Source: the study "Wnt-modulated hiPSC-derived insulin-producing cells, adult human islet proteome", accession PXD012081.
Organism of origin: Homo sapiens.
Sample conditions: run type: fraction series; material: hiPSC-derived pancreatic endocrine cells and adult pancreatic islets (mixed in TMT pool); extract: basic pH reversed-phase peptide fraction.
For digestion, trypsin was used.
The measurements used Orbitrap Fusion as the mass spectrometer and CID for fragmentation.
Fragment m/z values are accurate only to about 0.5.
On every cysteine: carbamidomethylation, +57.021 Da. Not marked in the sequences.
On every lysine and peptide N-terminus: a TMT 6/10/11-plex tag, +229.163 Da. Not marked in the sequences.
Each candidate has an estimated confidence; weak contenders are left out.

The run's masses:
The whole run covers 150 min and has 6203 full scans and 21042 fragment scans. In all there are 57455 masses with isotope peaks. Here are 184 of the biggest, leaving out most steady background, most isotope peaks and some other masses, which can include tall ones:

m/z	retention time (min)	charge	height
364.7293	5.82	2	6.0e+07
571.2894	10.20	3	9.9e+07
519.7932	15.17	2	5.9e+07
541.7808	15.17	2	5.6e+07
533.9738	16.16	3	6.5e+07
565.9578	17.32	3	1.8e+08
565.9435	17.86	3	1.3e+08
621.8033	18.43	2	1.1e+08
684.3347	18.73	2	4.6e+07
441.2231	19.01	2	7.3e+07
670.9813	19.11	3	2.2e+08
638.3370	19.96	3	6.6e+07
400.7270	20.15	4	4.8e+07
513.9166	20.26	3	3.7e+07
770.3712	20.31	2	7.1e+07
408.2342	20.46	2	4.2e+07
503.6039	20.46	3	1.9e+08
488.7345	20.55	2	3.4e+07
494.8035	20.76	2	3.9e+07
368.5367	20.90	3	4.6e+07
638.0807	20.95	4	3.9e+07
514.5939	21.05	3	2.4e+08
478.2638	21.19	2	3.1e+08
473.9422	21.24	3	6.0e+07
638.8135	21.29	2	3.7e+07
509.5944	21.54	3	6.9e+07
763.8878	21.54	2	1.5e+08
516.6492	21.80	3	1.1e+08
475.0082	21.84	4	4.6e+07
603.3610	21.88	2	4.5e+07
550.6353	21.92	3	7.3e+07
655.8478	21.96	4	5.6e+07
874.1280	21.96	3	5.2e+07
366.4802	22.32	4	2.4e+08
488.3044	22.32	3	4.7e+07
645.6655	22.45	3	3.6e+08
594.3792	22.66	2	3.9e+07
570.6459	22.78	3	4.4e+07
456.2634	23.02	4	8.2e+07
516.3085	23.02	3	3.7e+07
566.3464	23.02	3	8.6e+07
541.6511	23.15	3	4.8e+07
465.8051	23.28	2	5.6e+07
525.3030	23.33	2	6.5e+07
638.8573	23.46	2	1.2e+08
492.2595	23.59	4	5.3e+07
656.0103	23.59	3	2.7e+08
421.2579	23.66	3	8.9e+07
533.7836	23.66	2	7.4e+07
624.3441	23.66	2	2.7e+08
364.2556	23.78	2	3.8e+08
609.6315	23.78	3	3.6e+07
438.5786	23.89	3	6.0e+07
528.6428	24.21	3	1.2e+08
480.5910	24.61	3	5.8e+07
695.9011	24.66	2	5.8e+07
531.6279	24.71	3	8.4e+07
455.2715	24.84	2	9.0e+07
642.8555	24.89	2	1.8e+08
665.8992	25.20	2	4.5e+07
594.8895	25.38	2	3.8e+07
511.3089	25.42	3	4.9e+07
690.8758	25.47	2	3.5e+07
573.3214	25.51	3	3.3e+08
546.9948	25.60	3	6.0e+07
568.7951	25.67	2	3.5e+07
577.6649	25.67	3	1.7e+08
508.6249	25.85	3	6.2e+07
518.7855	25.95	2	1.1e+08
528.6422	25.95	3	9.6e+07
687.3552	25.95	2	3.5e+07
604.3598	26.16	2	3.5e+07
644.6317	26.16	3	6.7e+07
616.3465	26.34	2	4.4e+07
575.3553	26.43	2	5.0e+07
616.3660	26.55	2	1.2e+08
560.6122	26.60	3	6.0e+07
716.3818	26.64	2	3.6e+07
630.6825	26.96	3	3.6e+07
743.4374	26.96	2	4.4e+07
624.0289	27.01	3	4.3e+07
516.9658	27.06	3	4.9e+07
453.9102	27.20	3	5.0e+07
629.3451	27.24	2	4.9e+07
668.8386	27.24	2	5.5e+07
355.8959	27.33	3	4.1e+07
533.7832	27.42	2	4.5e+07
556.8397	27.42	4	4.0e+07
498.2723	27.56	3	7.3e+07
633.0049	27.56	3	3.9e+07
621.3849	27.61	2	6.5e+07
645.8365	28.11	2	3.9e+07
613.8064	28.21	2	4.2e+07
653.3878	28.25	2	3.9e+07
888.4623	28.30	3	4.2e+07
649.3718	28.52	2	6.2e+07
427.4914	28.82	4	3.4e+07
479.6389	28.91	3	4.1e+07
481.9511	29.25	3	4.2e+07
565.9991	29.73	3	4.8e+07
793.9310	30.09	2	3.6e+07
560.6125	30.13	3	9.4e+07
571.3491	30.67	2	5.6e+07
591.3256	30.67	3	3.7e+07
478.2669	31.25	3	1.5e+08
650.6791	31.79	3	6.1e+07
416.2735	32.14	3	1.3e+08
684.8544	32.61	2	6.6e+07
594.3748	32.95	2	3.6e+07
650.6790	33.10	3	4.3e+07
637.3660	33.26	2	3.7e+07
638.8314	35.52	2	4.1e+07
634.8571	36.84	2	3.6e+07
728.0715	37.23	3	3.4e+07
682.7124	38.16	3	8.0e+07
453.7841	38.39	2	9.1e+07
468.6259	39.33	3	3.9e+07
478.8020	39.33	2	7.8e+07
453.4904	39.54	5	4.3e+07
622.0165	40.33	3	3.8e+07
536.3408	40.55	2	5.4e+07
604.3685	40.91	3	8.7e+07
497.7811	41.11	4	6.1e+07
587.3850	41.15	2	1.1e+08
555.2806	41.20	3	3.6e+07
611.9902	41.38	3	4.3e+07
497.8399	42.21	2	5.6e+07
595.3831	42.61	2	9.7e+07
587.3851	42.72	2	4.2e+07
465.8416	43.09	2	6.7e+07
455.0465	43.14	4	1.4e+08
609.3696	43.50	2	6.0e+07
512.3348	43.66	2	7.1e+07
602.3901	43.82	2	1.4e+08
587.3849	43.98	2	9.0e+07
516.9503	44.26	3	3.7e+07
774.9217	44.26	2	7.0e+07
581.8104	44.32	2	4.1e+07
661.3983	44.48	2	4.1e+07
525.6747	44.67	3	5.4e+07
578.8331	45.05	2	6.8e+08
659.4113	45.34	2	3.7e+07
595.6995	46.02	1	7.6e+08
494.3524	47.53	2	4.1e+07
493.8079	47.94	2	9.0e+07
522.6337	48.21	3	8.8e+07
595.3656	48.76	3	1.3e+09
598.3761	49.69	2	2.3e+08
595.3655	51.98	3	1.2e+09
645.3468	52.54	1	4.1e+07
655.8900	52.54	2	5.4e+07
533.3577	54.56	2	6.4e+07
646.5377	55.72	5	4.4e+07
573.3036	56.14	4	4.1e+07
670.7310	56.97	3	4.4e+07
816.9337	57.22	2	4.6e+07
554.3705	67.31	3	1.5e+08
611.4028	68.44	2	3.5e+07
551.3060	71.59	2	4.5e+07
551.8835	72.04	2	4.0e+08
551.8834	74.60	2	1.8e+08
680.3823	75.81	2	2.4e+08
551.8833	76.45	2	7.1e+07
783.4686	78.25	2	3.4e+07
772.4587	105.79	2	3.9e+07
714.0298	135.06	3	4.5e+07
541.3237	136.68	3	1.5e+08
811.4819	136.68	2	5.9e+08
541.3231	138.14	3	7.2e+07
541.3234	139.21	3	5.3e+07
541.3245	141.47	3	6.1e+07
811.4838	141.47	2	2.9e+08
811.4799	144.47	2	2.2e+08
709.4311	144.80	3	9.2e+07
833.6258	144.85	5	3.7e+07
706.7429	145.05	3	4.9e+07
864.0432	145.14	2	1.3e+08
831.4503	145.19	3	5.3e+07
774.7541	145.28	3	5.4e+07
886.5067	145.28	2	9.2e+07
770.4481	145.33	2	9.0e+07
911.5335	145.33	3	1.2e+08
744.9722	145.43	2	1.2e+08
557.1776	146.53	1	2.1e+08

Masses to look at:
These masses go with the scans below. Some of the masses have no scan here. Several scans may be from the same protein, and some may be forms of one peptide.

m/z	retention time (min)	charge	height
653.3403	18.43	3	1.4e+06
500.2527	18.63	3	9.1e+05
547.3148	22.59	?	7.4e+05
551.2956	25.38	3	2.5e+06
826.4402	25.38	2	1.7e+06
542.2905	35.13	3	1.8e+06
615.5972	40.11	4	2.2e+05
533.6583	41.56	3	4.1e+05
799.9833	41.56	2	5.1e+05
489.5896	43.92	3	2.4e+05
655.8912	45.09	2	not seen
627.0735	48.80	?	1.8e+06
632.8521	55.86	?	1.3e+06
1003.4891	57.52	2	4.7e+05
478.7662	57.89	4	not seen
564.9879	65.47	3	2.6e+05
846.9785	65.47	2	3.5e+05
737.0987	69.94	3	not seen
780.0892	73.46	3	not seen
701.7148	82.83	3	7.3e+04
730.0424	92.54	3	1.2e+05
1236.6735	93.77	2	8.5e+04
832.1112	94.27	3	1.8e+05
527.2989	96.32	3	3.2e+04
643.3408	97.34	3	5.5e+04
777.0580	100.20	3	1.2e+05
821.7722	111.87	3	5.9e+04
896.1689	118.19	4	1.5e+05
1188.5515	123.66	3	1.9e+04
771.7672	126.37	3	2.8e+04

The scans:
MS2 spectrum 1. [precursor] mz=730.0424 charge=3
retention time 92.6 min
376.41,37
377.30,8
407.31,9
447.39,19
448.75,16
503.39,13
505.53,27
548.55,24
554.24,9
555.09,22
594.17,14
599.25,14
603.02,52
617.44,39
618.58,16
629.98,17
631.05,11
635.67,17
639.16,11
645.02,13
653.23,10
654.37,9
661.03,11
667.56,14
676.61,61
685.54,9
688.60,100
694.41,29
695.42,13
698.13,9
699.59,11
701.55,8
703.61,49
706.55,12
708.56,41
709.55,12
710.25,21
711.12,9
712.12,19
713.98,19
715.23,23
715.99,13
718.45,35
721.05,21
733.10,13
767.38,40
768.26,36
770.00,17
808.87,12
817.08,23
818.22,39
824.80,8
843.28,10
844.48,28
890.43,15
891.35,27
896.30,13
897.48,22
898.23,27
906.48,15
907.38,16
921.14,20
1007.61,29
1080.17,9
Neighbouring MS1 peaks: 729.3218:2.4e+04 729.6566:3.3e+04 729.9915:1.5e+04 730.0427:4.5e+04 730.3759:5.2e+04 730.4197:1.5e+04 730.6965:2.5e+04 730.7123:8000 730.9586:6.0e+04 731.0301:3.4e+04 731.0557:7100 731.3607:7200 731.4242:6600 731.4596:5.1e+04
Ion assignments: 503.39 is y(4), 555.09 is b(8)^2, 676.61 is b(10)^2, 767.38 is b(5), 770.00 is b(12)^2, 1007.61 is b(16)^2
Best candidate: IPQQAELVDEDAM(+15.99)SQIR 90%

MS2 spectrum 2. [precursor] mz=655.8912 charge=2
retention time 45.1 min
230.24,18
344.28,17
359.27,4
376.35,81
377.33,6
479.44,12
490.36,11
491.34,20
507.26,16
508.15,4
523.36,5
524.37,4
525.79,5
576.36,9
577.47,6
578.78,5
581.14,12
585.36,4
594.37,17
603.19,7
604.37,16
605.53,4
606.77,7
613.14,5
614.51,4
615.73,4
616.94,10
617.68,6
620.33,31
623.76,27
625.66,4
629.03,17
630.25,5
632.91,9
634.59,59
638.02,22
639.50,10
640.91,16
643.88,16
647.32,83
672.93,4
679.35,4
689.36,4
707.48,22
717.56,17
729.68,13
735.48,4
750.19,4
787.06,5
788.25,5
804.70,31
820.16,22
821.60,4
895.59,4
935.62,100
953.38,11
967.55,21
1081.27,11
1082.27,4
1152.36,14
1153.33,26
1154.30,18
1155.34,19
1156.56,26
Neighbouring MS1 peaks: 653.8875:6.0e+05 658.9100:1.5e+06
Ion assignments: 344.28 is b(1), 376.35 is y(1), 377.33 is y(1)+i, 479.44 is a(2), 490.36 is b(2)-NH3, 491.34 is y(2), 507.26 is b(2), 508.15 is b(2)+i, 576.36 is b(3)-H2O, 594.37 is b(3), 604.37 is y(3), 605.53 is y(3)+i, 647.32 is prec-H2O^2, 689.36 is b(4)-H2O, 707.48 is b(4), 717.56 is y(4), 804.70 is y(5), 935.62 is b(6), 967.55 is y(6)
Best candidate: NYSLIDK 50%; or NYSIIDK 50%
Leucine and isoleucine cannot be told apart here.

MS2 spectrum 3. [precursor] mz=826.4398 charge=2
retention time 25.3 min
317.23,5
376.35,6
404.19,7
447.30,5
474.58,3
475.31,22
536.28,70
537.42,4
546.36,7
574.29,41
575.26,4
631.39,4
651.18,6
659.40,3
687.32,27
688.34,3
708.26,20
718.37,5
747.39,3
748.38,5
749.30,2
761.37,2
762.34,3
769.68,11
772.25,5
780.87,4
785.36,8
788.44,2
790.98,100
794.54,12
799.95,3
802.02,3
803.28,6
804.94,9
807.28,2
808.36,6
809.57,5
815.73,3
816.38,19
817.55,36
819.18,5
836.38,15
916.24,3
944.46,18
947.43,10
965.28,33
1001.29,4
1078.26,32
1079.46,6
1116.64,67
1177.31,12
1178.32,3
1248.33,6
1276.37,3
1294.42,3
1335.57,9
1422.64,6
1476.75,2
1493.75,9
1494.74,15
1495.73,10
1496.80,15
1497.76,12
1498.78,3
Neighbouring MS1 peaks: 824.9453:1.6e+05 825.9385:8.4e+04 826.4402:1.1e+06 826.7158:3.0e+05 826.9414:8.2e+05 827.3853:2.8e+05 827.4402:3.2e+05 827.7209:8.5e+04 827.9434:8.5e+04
Ion assignments: 317.23 is b(1), 404.19 is b(2), 447.30 is a(3), 475.31 is b(3), 536.28 is y(2), 537.42 is y(2)+i, 546.36 is a(4), 574.29 is b(4), 575.26 is b(4)+i, 651.18 is y(3), 687.32 is b(5), 688.34 is b(5)+i, 708.26 is y(4), 788.44 is a(6), 816.38 is b(6), 817.55 is prec-H2O^2, 836.38 is y(5), 944.46 is b(7), 947.43 is y(6)-H2O, 965.28 is y(6), 1078.26 is y(7), 1079.46 is y(7)+i, 1116.64 is b(9), 1276.37 is b(10), 1335.57 is y(10)
Best candidate: SSAVIEQGDCK 99%

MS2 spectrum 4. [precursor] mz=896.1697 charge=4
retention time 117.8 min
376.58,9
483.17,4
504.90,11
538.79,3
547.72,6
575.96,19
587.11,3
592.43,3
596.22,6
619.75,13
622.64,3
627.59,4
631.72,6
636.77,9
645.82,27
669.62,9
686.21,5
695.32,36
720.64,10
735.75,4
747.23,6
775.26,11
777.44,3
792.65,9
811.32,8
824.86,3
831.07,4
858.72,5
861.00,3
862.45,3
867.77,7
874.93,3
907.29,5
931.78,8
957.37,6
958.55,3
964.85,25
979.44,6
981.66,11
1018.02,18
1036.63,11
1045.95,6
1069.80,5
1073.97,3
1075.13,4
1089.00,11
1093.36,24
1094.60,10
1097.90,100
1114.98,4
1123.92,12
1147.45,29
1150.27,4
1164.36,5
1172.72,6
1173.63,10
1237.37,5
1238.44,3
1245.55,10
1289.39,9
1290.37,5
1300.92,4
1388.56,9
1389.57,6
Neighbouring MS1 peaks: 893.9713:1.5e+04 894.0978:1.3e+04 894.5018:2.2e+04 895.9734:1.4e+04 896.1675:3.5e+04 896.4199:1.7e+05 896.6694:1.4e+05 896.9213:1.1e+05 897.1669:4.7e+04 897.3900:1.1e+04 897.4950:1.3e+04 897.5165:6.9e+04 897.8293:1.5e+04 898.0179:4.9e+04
Ion assignments: none made
Best candidate: unknown

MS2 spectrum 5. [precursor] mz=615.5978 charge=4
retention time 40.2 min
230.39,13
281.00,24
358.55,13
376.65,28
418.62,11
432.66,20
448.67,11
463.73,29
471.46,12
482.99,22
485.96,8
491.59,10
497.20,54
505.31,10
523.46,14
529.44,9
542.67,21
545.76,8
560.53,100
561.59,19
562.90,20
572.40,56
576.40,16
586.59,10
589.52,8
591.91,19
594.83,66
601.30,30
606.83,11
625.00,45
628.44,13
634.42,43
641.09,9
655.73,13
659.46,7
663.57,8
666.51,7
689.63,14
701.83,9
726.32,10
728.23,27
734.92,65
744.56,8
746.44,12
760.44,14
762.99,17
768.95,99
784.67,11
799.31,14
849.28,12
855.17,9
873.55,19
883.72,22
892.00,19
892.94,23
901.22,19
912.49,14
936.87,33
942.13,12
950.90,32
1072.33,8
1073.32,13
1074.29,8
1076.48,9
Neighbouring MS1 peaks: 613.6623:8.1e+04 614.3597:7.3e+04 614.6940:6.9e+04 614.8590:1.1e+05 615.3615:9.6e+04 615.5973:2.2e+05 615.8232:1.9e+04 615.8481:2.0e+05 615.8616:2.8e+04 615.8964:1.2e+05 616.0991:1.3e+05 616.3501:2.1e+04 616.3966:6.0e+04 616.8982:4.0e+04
Ion assignments: 358.55 is a(1) or y(1)-H2O, 376.65 is y(1), 432.66 is b(6)^2, 463.73 is y(2), 497.20 is b(7)^2, 542.67 is y(3)-H2O, 545.76 is b(8)^2, 560.53 is y(3), 561.59 is y(3)+i, 572.40 is b(13)^3, 634.42 is b(15)^3, 799.31 is y(12)^2, 901.22 is b(14)^2, 950.90 is b(15)^2
Best candidate: RPGPPEEPPRELESVPSK 99%

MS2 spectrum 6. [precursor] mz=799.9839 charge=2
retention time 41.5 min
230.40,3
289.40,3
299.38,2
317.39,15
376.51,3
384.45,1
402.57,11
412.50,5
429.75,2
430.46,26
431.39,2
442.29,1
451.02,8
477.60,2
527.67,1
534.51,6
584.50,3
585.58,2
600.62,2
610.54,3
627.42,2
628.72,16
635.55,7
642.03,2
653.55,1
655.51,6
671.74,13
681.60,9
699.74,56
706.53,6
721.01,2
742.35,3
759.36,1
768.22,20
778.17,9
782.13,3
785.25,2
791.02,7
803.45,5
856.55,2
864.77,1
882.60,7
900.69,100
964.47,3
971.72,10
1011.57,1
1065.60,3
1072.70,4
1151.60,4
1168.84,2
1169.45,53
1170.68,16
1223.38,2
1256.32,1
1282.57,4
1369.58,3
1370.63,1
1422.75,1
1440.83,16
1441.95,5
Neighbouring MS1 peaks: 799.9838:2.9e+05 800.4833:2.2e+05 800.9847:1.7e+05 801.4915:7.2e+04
Ion assignments: 289.40 is a(1), 317.39 is b(1), 376.51 is y(1), 402.57 is y(6)^2 or a(2), 412.50 is b(2)-H2O, 430.46 is b(2), 431.39 is b(2)+i, 451.02 is y(7)^2, 534.51 is y(3), 600.62 is a(4), 610.54 is b(4)-H2O, 628.72 is b(4), 635.55 is y(4), 681.60 is b(5)-H2O, 699.74 is b(5), 706.53 is y(5), 791.02 is prec-H2O^2, 882.60 is y(7)-H2O, 900.69 is y(7), 971.72 is y(8), 1072.70 is y(9)
Best candidate: SLPTAPPATGTK 99%

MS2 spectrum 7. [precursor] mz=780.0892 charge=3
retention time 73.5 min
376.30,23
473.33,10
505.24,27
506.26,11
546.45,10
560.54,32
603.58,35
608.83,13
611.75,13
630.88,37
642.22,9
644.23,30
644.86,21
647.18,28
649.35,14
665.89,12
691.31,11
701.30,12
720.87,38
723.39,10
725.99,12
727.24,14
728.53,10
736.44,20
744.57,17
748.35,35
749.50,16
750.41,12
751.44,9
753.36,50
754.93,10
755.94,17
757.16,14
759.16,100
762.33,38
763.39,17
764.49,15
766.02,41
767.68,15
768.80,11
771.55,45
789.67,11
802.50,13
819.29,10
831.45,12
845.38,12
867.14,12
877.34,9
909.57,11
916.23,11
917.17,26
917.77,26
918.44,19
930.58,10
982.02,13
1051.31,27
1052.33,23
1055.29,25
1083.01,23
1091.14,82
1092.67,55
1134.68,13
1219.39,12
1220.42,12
Ion assignments: 376.30 is y(1), 505.24 is b(2), 506.26 is b(2)+i, 560.54 is b(5)^2, 608.83 is b(6)^2, 649.35 is y(3), 736.44 is b(9)^2, 762.33 is b(4), 763.39 is b(4)+i, 845.38 is b(11)^2, 917.77 is y(12)^2, 982.02 is b(13)^2
Best candidate: CDQEKPAPSFACLK 99%

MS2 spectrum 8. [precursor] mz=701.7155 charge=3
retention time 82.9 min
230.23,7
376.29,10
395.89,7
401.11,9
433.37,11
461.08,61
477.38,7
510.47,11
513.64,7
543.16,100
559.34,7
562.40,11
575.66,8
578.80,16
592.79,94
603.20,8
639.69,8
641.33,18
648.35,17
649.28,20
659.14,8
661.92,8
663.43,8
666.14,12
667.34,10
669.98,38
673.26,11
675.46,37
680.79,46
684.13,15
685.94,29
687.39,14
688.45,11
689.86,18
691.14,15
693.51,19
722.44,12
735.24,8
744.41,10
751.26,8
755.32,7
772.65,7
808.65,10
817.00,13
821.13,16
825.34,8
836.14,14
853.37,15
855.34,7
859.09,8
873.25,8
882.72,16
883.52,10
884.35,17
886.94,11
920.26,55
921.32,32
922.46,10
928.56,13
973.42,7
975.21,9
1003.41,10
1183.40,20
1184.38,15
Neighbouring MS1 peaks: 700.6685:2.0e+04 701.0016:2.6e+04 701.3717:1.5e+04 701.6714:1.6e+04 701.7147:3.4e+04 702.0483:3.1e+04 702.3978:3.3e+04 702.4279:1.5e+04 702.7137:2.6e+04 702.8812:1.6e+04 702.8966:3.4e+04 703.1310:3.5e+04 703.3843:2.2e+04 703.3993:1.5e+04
Ion assignments: 376.29 is y(1), 433.37 is y(2), 461.08 is y(6)^2, 510.47 is y(7)^2, 543.16 is b(7)^2, 562.40 is y(3), 592.79 is b(8)^2, 641.33 is b(9)^2, 648.35 is y(9)^2, 722.44 is y(4), 808.65 is b(5), 836.14 is b(12)^2, 855.34 is b(13)-H2O^2, 920.26 is y(6), 921.32 is y(6)+i
Best candidate: LHQVTFEVPTCEGK 99%

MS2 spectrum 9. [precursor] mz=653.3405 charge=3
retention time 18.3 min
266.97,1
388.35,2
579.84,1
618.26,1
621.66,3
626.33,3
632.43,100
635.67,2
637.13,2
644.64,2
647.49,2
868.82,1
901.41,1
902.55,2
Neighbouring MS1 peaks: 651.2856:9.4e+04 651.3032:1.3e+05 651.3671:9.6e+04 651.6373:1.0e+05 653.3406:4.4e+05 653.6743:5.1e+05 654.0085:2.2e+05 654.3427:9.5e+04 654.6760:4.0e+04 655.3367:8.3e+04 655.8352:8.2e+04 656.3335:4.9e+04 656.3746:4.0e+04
Ion assignments: 388.35 is y(4)^2
Best candidate: SQYEVM(+15.99)AEQN(+0.98)RK 55%; or SQYEVM(+15.99)AEQNR(+0.98)K 5%; or none of these 40%
The fragments leave the site open.

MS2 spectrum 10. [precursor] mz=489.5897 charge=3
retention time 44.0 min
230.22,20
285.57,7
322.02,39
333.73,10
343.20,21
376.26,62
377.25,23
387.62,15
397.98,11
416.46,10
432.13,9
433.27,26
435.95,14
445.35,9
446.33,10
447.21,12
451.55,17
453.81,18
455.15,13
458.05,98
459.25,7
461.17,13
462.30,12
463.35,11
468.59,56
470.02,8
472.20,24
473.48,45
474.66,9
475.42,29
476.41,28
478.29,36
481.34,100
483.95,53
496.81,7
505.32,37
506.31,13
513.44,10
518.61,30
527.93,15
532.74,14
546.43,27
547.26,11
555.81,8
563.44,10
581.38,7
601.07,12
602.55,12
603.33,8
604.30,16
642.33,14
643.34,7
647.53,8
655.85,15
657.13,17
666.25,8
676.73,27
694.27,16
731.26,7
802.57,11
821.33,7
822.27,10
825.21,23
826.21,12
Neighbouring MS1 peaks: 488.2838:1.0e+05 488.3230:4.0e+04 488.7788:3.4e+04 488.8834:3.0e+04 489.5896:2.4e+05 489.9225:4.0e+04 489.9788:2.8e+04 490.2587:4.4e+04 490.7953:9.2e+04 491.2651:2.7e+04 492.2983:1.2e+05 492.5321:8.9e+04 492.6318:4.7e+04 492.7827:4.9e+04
Ion assignments: 322.02 is y(3)^2, 376.26 is y(1), 483.95 is prec-H2O^3, 505.32 is y(2), 506.31 is y(2)+i, 546.43 is b(7)^2, 642.33 is y(3), 643.34 is y(3)+i, 694.27 is b(4)
Best candidate: MDAFMHEK 95%

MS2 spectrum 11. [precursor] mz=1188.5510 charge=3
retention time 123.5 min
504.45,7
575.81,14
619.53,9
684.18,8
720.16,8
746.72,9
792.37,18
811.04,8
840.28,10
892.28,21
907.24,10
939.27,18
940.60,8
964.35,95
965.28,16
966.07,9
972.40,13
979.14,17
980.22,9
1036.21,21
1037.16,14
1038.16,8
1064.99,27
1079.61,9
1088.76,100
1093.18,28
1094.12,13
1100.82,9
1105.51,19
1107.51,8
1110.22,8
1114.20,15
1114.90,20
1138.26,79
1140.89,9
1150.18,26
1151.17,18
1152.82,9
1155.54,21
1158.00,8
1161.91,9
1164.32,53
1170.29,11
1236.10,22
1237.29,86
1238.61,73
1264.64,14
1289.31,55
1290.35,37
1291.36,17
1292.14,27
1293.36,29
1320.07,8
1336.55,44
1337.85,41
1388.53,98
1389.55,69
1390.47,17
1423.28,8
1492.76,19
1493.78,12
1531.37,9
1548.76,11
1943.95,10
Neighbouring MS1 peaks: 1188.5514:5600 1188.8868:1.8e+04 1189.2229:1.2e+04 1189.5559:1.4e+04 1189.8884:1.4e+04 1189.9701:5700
Ion assignments: 504.45 is y(2), 575.81 is y(8)^2, 720.16 is b(4), 746.72 is y(12)^2, 792.37 is y(5), 811.04 is y(13)^2, 892.28 is b(6), 907.24 is y(6), 964.35 is y(7), 965.28 is y(7)+i, 972.40 is b(17)^2, 979.14 is b(7), 980.22 is b(7)+i, 1036.21 is b(8) or b(18)^2, 1064.99 is b(19)^2, 1088.76 is y(18)^2, 1093.18 is b(9), 1094.12 is b(9)+i, 1105.51 is b(20)-H2O^2, 1114.90 is b(20)^2, 1138.26 is y(19)^2, 1150.18 is y(8), 1151.17 is y(8)+i, 1164.32 is b(21)^2, 1236.10 is y(21)^2, 1237.29 is y(9), 1264.64 is y(22)^2, 1289.31 is b(11), 1290.35 is b(11)+i, 1293.36 is y(23)^2, 1320.07 is b(24)-H2O^2, 1336.55 is y(10), 1388.53 is b(12), 1389.55 is b(12)+i, 1492.76 is y(12), 1493.78 is y(12)+i, 1548.76 is b(13)
Best candidate: DSCQGDSGGPVVCN(-17.03)GQLQGVVSWGDGCAQK 65%; or DSCQGDSGGPVVCNGQ(-17.03)LQGVVSWGDGCAQK 5%; or none of these 30%
The fragments leave the site open.

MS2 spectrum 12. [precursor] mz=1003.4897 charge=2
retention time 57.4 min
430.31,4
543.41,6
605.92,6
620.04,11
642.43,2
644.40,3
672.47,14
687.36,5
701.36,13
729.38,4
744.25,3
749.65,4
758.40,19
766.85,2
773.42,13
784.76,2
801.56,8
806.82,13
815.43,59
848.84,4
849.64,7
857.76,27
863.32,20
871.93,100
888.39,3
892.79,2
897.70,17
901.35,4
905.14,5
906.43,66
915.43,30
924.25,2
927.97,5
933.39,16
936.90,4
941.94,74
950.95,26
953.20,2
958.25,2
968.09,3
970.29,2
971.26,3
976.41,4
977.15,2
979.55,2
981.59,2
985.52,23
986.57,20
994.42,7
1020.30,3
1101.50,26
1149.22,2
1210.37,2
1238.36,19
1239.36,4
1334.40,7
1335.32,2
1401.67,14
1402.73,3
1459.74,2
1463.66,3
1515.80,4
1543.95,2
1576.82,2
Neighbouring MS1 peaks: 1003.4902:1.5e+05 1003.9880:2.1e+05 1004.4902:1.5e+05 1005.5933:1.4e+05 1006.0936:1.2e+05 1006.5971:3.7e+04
Ion assignments: 430.31 is b(2), 543.41 is b(3), 620.04 is b(9)^2, 644.40 is a(4), 672.47 is b(4), 701.36 is a(5) or b(10)^2, 729.38 is b(5), 758.40 is b(11)^2, 815.43 is b(12)^2, 857.76 is b(6), 871.93 is b(13)^2, 888.39 is y(8)-NH3, 906.43 is b(14)-H2O^2, 915.43 is b(14)^2, 941.94 is b(15)-H2O^2, 950.95 is b(15)^2, 1020.30 is y(9), 1101.50 is b(8), 1238.36 is b(9), 1239.36 is b(9)+i, 1401.67 is b(10), 1402.73 is b(10)+i, 1463.66 is y(13), 1515.80 is b(11)
Best candidate: SLLEGQEDHYNNLSAS 99%

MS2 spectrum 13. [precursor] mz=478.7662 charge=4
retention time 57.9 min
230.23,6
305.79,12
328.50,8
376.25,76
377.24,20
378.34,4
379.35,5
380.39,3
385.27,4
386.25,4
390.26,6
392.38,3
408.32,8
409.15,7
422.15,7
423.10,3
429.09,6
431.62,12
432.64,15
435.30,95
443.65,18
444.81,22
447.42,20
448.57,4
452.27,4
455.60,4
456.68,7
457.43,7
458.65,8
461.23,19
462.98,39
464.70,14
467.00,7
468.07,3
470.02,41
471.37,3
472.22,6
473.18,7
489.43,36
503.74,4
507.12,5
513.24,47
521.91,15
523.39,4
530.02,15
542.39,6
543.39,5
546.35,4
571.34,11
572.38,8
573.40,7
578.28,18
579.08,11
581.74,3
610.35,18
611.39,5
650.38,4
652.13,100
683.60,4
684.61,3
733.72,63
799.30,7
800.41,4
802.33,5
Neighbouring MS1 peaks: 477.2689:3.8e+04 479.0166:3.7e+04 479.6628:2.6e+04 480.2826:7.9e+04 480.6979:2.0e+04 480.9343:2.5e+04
Ion assignments: none made
Best candidate: no reliable match

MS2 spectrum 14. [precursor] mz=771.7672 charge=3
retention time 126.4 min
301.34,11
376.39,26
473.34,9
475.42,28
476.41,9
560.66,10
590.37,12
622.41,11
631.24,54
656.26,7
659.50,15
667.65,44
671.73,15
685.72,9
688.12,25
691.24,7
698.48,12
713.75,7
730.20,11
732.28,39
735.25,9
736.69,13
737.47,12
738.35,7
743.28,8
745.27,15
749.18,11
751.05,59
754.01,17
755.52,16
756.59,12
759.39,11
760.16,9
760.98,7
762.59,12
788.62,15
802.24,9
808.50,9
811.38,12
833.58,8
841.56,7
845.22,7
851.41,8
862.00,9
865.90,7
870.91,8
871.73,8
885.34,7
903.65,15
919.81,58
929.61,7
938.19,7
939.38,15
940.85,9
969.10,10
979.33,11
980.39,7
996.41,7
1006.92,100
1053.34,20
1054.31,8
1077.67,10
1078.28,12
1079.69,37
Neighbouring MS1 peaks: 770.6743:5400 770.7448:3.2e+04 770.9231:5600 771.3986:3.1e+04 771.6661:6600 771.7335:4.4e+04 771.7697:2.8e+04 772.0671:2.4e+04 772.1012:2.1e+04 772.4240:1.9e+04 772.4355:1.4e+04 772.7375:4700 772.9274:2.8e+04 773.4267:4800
Ion assignments: 376.39 is y(1), 475.42 is y(2), 476.41 is y(2)+i, 590.37 is y(3), 631.24 is y(9)^2, 659.50 is y(10)^2, 688.12 is y(11)^2 or b(11)^2, 691.24 is y(4), 698.48 is b(4), 732.28 is b(12)^2, 808.50 is y(13)^2, 811.38 is b(5), 851.41 is y(5), 919.81 is b(15)^2, 939.38 is b(6), 996.41 is b(7)
Best candidate: ELLILQGGPPQSCTDVK 99%

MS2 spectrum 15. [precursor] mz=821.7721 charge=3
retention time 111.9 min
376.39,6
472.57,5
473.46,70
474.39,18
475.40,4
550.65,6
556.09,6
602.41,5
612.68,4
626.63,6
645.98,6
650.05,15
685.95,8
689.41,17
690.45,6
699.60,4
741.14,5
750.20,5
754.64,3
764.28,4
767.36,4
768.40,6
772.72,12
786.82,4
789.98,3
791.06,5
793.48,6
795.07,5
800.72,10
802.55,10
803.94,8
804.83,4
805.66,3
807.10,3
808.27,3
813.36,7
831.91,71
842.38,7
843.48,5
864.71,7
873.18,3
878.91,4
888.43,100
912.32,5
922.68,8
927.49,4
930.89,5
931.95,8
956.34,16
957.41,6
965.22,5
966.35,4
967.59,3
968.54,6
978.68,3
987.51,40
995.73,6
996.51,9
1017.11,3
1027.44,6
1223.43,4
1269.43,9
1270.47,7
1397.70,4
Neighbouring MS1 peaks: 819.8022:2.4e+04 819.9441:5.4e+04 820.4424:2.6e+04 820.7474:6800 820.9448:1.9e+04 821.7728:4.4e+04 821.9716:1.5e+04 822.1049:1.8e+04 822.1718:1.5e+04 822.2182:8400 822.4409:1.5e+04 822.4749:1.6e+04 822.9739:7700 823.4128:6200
Ion assignments: 376.39 is y(1), 473.46 is y(2), 474.39 is y(2)+i, 602.41 is y(3), 685.95 is b(11)^2, 689.41 is y(4), 690.45 is y(4)+i, 754.64 is y(11)^2, 802.55 is y(5), 831.91 is b(13)^2, 842.38 is b(6), 843.48 is b(6)+i, 888.43 is b(14)^2, 922.68 is b(15)-H2O^2, 931.95 is b(15)^2, 956.34 is b(7), 957.41 is b(7)+i, 1269.43 is b(10), 1270.47 is b(10)+i
Best candidate: IEVGDVNPSETQYISEPK 99%

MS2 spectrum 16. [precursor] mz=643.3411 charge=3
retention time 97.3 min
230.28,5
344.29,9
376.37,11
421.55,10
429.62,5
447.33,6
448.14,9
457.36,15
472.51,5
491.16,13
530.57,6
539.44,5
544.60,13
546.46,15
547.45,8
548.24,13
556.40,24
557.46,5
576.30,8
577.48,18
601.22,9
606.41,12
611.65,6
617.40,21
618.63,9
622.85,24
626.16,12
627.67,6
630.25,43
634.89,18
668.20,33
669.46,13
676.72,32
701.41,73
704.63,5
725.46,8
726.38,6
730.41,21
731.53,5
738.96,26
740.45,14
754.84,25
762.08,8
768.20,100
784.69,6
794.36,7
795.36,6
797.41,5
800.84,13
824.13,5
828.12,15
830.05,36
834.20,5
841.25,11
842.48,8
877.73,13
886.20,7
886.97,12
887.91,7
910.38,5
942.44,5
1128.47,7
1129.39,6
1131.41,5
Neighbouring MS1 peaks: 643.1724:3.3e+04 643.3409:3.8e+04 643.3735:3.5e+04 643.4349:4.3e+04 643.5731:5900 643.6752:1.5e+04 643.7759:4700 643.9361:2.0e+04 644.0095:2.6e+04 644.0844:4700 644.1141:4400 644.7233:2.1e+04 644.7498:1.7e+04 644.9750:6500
Ion assignments: 421.55 is y(7)^2 or y(3), 448.14 is b(2), 544.60 is b(7)^2, 548.24 is y(9)^2, 577.48 is b(3), 630.25 is y(5)-NH3, 676.72 is y(11)^2, 754.84 is b(11)^2, 784.69 is y(13)^2, 828.12 is b(12)^2, 834.20 is b(5), 877.73 is b(13)^2
Best candidate: MSEWAPRPPPEFVR 98%

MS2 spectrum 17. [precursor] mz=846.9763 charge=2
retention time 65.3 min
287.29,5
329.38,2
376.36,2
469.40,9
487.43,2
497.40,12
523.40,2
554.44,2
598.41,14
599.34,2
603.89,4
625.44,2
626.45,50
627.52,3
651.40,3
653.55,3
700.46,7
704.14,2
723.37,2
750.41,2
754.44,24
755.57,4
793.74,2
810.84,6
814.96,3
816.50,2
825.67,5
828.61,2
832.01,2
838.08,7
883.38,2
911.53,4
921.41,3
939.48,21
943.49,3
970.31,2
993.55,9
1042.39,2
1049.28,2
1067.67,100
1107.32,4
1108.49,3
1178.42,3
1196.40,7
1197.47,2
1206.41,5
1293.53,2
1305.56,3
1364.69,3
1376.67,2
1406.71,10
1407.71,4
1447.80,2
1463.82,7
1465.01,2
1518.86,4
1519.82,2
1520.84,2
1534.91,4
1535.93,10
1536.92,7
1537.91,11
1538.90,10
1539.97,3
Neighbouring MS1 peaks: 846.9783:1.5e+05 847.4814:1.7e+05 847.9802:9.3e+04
Ion assignments: 287.29 is b(1), 469.40 is a(3), 497.40 is b(3), 598.41 is a(4), 626.45 is b(4), 627.52 is b(4)+i, 754.44 is y(8), 755.57 is y(8)+i, 838.08 is prec-H2O^2, 883.38 is y(9), 911.53 is a(7), 921.41 is b(7)-H2O, 939.48 is b(7), 1067.67 is y(11), 1305.56 is b(11), 1376.67 is b(12), 1406.71 is y(14), 1407.71 is y(14)+i, 1447.80 is b(13), 1518.86 is b(14), 1519.82 is b(14)+i
Best candidate: GPLEPSEPAVVAAAR 99%

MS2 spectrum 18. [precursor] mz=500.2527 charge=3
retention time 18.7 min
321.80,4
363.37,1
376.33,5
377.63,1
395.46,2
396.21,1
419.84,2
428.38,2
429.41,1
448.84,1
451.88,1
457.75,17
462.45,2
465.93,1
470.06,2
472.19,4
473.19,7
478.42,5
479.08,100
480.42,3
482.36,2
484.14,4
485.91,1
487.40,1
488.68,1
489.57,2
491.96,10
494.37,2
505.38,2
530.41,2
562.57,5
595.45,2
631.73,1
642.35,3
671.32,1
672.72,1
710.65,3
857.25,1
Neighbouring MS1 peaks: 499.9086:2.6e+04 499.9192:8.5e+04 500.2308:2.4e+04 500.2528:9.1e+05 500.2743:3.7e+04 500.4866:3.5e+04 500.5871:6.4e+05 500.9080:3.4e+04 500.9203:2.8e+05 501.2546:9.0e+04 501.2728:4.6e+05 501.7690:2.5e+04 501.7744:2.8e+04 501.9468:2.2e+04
Against scan 10, this peptide measures about 31.99 Da heavier. Shared peaks include scan 10's y(1), y(2), y(3) and y(3)^2.
Ion assignments: 321.80 is y(3)^2, 376.33 is y(1), 491.96 is b(2), 505.38 is y(2), 642.35 is y(3)
Best candidate: M(+15.99)DAFM(+15.99)HEK 90%

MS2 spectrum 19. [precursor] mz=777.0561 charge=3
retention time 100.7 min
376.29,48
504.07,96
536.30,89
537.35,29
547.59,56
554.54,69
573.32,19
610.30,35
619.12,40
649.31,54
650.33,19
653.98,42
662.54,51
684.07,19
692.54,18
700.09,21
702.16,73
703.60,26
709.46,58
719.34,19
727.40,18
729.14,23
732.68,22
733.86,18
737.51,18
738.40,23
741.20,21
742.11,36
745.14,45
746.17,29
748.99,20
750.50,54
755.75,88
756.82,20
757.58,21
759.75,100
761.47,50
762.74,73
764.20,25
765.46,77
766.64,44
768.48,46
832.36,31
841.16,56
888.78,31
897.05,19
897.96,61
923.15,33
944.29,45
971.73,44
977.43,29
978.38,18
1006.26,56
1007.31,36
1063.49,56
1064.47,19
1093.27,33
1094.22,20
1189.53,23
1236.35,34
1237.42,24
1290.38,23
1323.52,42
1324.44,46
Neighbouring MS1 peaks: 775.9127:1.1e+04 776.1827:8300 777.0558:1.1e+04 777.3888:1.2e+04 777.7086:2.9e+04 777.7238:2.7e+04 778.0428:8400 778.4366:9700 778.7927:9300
Ion assignments: 376.29 is y(1), 536.30 is y(2), 537.35 is y(2)+i, 554.54 is b(8)^2, 573.32 is b(3), 619.12 is b(9)^2, 649.31 is y(3), 650.33 is y(3)+i, 662.54 is b(10)^2, 702.16 is b(4), 741.20 is y(10)-H2O^2, 750.50 is y(10)^2, 841.16 is b(13)^2, 944.29 is b(7), 1006.26 is y(6), 1007.31 is y(6)+i, 1093.27 is y(7), 1094.22 is y(7)+i, 1236.35 is b(9), 1237.42 is b(9)+i, 1323.52 is b(10)
Best candidate: ETLEAGNYESPMELCK 99%

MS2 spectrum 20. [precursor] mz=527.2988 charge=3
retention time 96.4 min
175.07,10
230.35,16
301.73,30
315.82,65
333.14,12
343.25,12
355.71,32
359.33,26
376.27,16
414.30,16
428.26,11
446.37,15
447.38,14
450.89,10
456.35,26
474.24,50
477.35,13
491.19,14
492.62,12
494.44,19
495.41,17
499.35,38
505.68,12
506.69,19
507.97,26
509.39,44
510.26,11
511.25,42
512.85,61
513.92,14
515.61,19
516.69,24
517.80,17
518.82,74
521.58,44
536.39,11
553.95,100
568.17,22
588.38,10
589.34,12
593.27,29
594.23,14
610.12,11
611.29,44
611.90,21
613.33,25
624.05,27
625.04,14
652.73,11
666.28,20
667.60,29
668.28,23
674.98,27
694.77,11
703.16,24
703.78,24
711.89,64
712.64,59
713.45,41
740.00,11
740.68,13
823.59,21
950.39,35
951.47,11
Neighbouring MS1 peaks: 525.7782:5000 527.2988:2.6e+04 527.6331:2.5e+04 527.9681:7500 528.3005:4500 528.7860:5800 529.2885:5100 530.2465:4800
Ion assignments: 175.07 is y(1), 315.82 is b(3)^2, 333.14 is y(3), 359.33 is b(1), 428.26 is y(4)-H2O, 446.37 is y(4), 474.24 is b(2), 494.44 is b(6)^2, 521.58 is prec-H2O^3, 553.95 is y(9)^2, 568.17 is b(7)^2, 593.27 is y(5), 594.23 is y(5)+i, 611.29 is y(10)^2, 613.33 is b(3)-NH3, 674.98 is b(9)^2, 950.39 is y(8), 951.47 is y(8)+i
Best candidate: EDRPLFFLTGR 99%

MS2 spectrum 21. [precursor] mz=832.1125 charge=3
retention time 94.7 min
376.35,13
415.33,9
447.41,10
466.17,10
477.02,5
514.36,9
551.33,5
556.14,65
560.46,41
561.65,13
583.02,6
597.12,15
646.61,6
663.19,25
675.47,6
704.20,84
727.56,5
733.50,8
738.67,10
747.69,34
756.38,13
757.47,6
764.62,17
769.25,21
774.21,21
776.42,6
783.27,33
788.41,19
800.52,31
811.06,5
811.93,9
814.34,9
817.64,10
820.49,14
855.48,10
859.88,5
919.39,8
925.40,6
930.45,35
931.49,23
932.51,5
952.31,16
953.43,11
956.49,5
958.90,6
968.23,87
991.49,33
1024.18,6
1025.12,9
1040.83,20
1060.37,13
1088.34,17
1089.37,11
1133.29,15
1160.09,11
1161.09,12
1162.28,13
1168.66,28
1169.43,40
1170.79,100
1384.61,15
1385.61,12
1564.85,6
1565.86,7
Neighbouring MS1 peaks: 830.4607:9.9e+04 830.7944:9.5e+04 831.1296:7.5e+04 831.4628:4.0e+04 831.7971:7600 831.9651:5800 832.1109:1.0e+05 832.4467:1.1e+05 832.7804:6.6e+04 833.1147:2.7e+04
Ion assignments: 376.35 is y(1), 415.33 is b(2), 447.41 is y(2), 514.36 is b(3), 560.46 is y(3), 561.65 is y(3)+i, 663.19 is y(11)^2, 675.47 is y(4), 704.20 is b(12)^2, 727.56 is y(12)^2, 747.69 is b(13)^2, 756.38 is b(6), 757.47 is b(6)+i, 776.42 is y(5), 783.27 is b(14)^2, 820.49 is y(14)^2, 855.48 is b(7), 859.88 is b(16)^2, 930.45 is y(7), 931.49 is y(7)+i, 958.90 is b(18)-H2O^2, 968.23 is b(18)^2, 991.49 is y(18)^2, 1040.83 is y(19)^2, 1060.37 is b(20)^2, 1170.79 is b(10), 1564.85 is b(14), 1565.86 is b(14)+i
Best candidate: GQVGGQVSVEVDSAPGTDLAK with a sodium ion in place of a proton (+21.982 Da); the site is not settled 90%

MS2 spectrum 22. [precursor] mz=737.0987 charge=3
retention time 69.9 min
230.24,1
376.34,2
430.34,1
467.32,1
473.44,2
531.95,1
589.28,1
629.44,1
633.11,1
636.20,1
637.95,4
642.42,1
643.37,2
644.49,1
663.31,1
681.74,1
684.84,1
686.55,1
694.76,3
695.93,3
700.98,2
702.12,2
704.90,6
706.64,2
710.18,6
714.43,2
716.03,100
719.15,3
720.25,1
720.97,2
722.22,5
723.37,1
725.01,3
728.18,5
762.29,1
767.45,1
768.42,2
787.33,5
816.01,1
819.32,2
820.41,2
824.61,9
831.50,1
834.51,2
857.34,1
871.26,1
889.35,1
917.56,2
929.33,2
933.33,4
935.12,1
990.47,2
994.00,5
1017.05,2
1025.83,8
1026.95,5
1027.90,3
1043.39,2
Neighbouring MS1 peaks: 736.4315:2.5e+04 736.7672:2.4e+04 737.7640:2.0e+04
Ion assignments: 376.34 is y(1), 637.95 is y(7)^2, 820.41 is b(6)
Best candidate: SATM(+15.99)PSDVLEVTKK 98%

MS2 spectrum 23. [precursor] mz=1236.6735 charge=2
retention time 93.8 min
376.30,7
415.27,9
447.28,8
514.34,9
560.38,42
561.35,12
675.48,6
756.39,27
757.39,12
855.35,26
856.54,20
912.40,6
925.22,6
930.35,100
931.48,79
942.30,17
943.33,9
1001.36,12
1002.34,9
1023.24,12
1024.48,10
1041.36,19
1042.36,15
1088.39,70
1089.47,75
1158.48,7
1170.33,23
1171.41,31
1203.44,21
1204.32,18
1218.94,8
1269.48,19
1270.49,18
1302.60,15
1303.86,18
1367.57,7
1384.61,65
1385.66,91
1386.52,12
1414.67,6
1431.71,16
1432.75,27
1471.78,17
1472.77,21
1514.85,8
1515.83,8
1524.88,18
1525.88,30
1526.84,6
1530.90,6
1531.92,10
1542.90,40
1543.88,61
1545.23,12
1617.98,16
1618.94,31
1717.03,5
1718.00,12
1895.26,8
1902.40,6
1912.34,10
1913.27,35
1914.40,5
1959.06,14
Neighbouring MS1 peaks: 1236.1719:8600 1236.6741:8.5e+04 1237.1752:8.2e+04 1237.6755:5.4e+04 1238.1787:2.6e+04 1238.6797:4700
Compared with scan 21, the neutral mass is about 21.98 Da lighter. Recurring here: that scan's b(6), b(7), b(10), y(1), y(2), y(3), y(4) and y(7). Shifted by that mass: scan 21's b(14) to 1542.90.
Ion assignments: 376.30 is y(1), 415.27 is b(2), 447.28 is y(2), 514.34 is b(3), 560.38 is y(3), 561.35 is y(3)+i, 675.48 is y(4), 756.39 is b(6), 757.39 is b(6)+i, 855.35 is b(7), 912.40 is y(7)-H2O, 925.22 is b(8)-NH3, 930.35 is y(7), 942.30 is b(8), 943.33 is b(8)+i, 1001.36 is y(8), 1002.34 is y(8)+i, 1023.24 is b(9)-H2O, 1041.36 is b(9), 1042.36 is b(9)+i, 1088.39 is y(9), 1170.33 is b(10), 1203.44 is y(10), 1204.32 is y(10)+i, 1269.48 is b(11), 1270.49 is b(11)+i, 1302.60 is y(11), 1367.57 is b(12)-NH3, 1384.61 is b(12), 1414.67 is y(12)-NH3, 1431.71 is y(12), 1471.78 is b(13), 1530.90 is y(13), 1542.90 is b(14), 1959.06 is y(18)
Best candidate: GQVGGQVSVEVDSAPGTDLAK 99%

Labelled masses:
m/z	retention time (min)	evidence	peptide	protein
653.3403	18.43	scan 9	SQYEVM(+15.99)AEQN(+0.98)RK (uncertain)	KRT19 (or a close relative), if the peptide is right
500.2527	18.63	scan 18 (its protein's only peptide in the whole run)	M(+15.99)DAFM(+15.99)HEK	DHPS (rests on one peptide)
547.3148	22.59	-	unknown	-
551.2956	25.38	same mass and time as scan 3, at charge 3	SSAVIEQGDCK	PHIP
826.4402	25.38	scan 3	SSAVIEQGDCK	PHIP
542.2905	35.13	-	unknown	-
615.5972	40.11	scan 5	RPGPPEEPPRELESVPSK	MTCL3
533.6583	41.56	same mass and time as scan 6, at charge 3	SLPTAPPATGTK	PRSS1
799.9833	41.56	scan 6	SLPTAPPATGTK	PRSS1
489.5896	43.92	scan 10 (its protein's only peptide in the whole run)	MDAFMHEK	DHPS (rests on one peptide)
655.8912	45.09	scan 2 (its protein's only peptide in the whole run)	NYSLIDK (I or L uncertain)	ARHGAP10 (or a close relative) (rests on one peptide)
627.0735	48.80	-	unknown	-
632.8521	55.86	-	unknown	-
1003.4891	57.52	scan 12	SLLEGQEDHYNNLSAS	KRT19 (or a close relative)
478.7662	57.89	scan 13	unknown	-
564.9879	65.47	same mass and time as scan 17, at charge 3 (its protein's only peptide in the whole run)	GPLEPSEPAVVAAAR	MPG (rests on one peptide)
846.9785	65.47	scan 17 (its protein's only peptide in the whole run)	GPLEPSEPAVVAAAR	MPG (rests on one peptide)
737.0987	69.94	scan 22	SATM(+15.99)PSDVLEVTKK	EIF4A1
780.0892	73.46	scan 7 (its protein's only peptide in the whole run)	CDQEKPAPSFACLK	CDR2 (rests on one peptide)
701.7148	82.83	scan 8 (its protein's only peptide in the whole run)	LHQVTFEVPTCEGK	SYNPR (rests on one peptide)
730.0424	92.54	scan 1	IPQQAELVDEDAM(+15.99)SQIR	KATNB1
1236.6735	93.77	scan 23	GQVGGQVSVEVDSAPGTDLAK	KRT19 (or a close relative)
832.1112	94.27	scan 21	GQVGGQVSVEVDSAPGTDLAK plus a sodium ion in place of a proton (+21.982 Da), site not determined	KRT19 (or a close relative)
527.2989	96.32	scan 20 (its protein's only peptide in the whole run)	EDRPLFFLTGR	GREB1 (rests on one peptide)
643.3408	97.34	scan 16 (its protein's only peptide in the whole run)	MSEWAPRPPPEFVR	PRKRIP1 (rests on one peptide)
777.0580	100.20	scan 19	ETLEAGNYESPMELCK	PHIP
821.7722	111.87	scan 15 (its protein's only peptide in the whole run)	IEVGDVNPSETQYISEPK	USP48 (rests on one peptide)
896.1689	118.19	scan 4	unknown	-
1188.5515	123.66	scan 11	DSCQGDSGGPVVCN(-17.03)GQLQGVVSWGDGCAQK (uncertain)	PRSS1, if the peptide is right
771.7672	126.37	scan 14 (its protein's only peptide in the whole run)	ELLILQGGPPQSCTDVK	TANGO6 (rests on one peptide)

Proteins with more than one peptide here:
- Scans 3 and 19: 2 peptides of PH-interacting protein (PHIP, Q8WWQ0). These scans cover residues 1368-1383 and 1603-1613 of its 1821 residues.
- Scans 12, 21 and 23: 2 peptides of Keratin, type I cytoskeletal 19 (KRT19, P08727). These scans cover residues 227-247 and 382-397 of its 400 residues. Scan 9 may belong here too.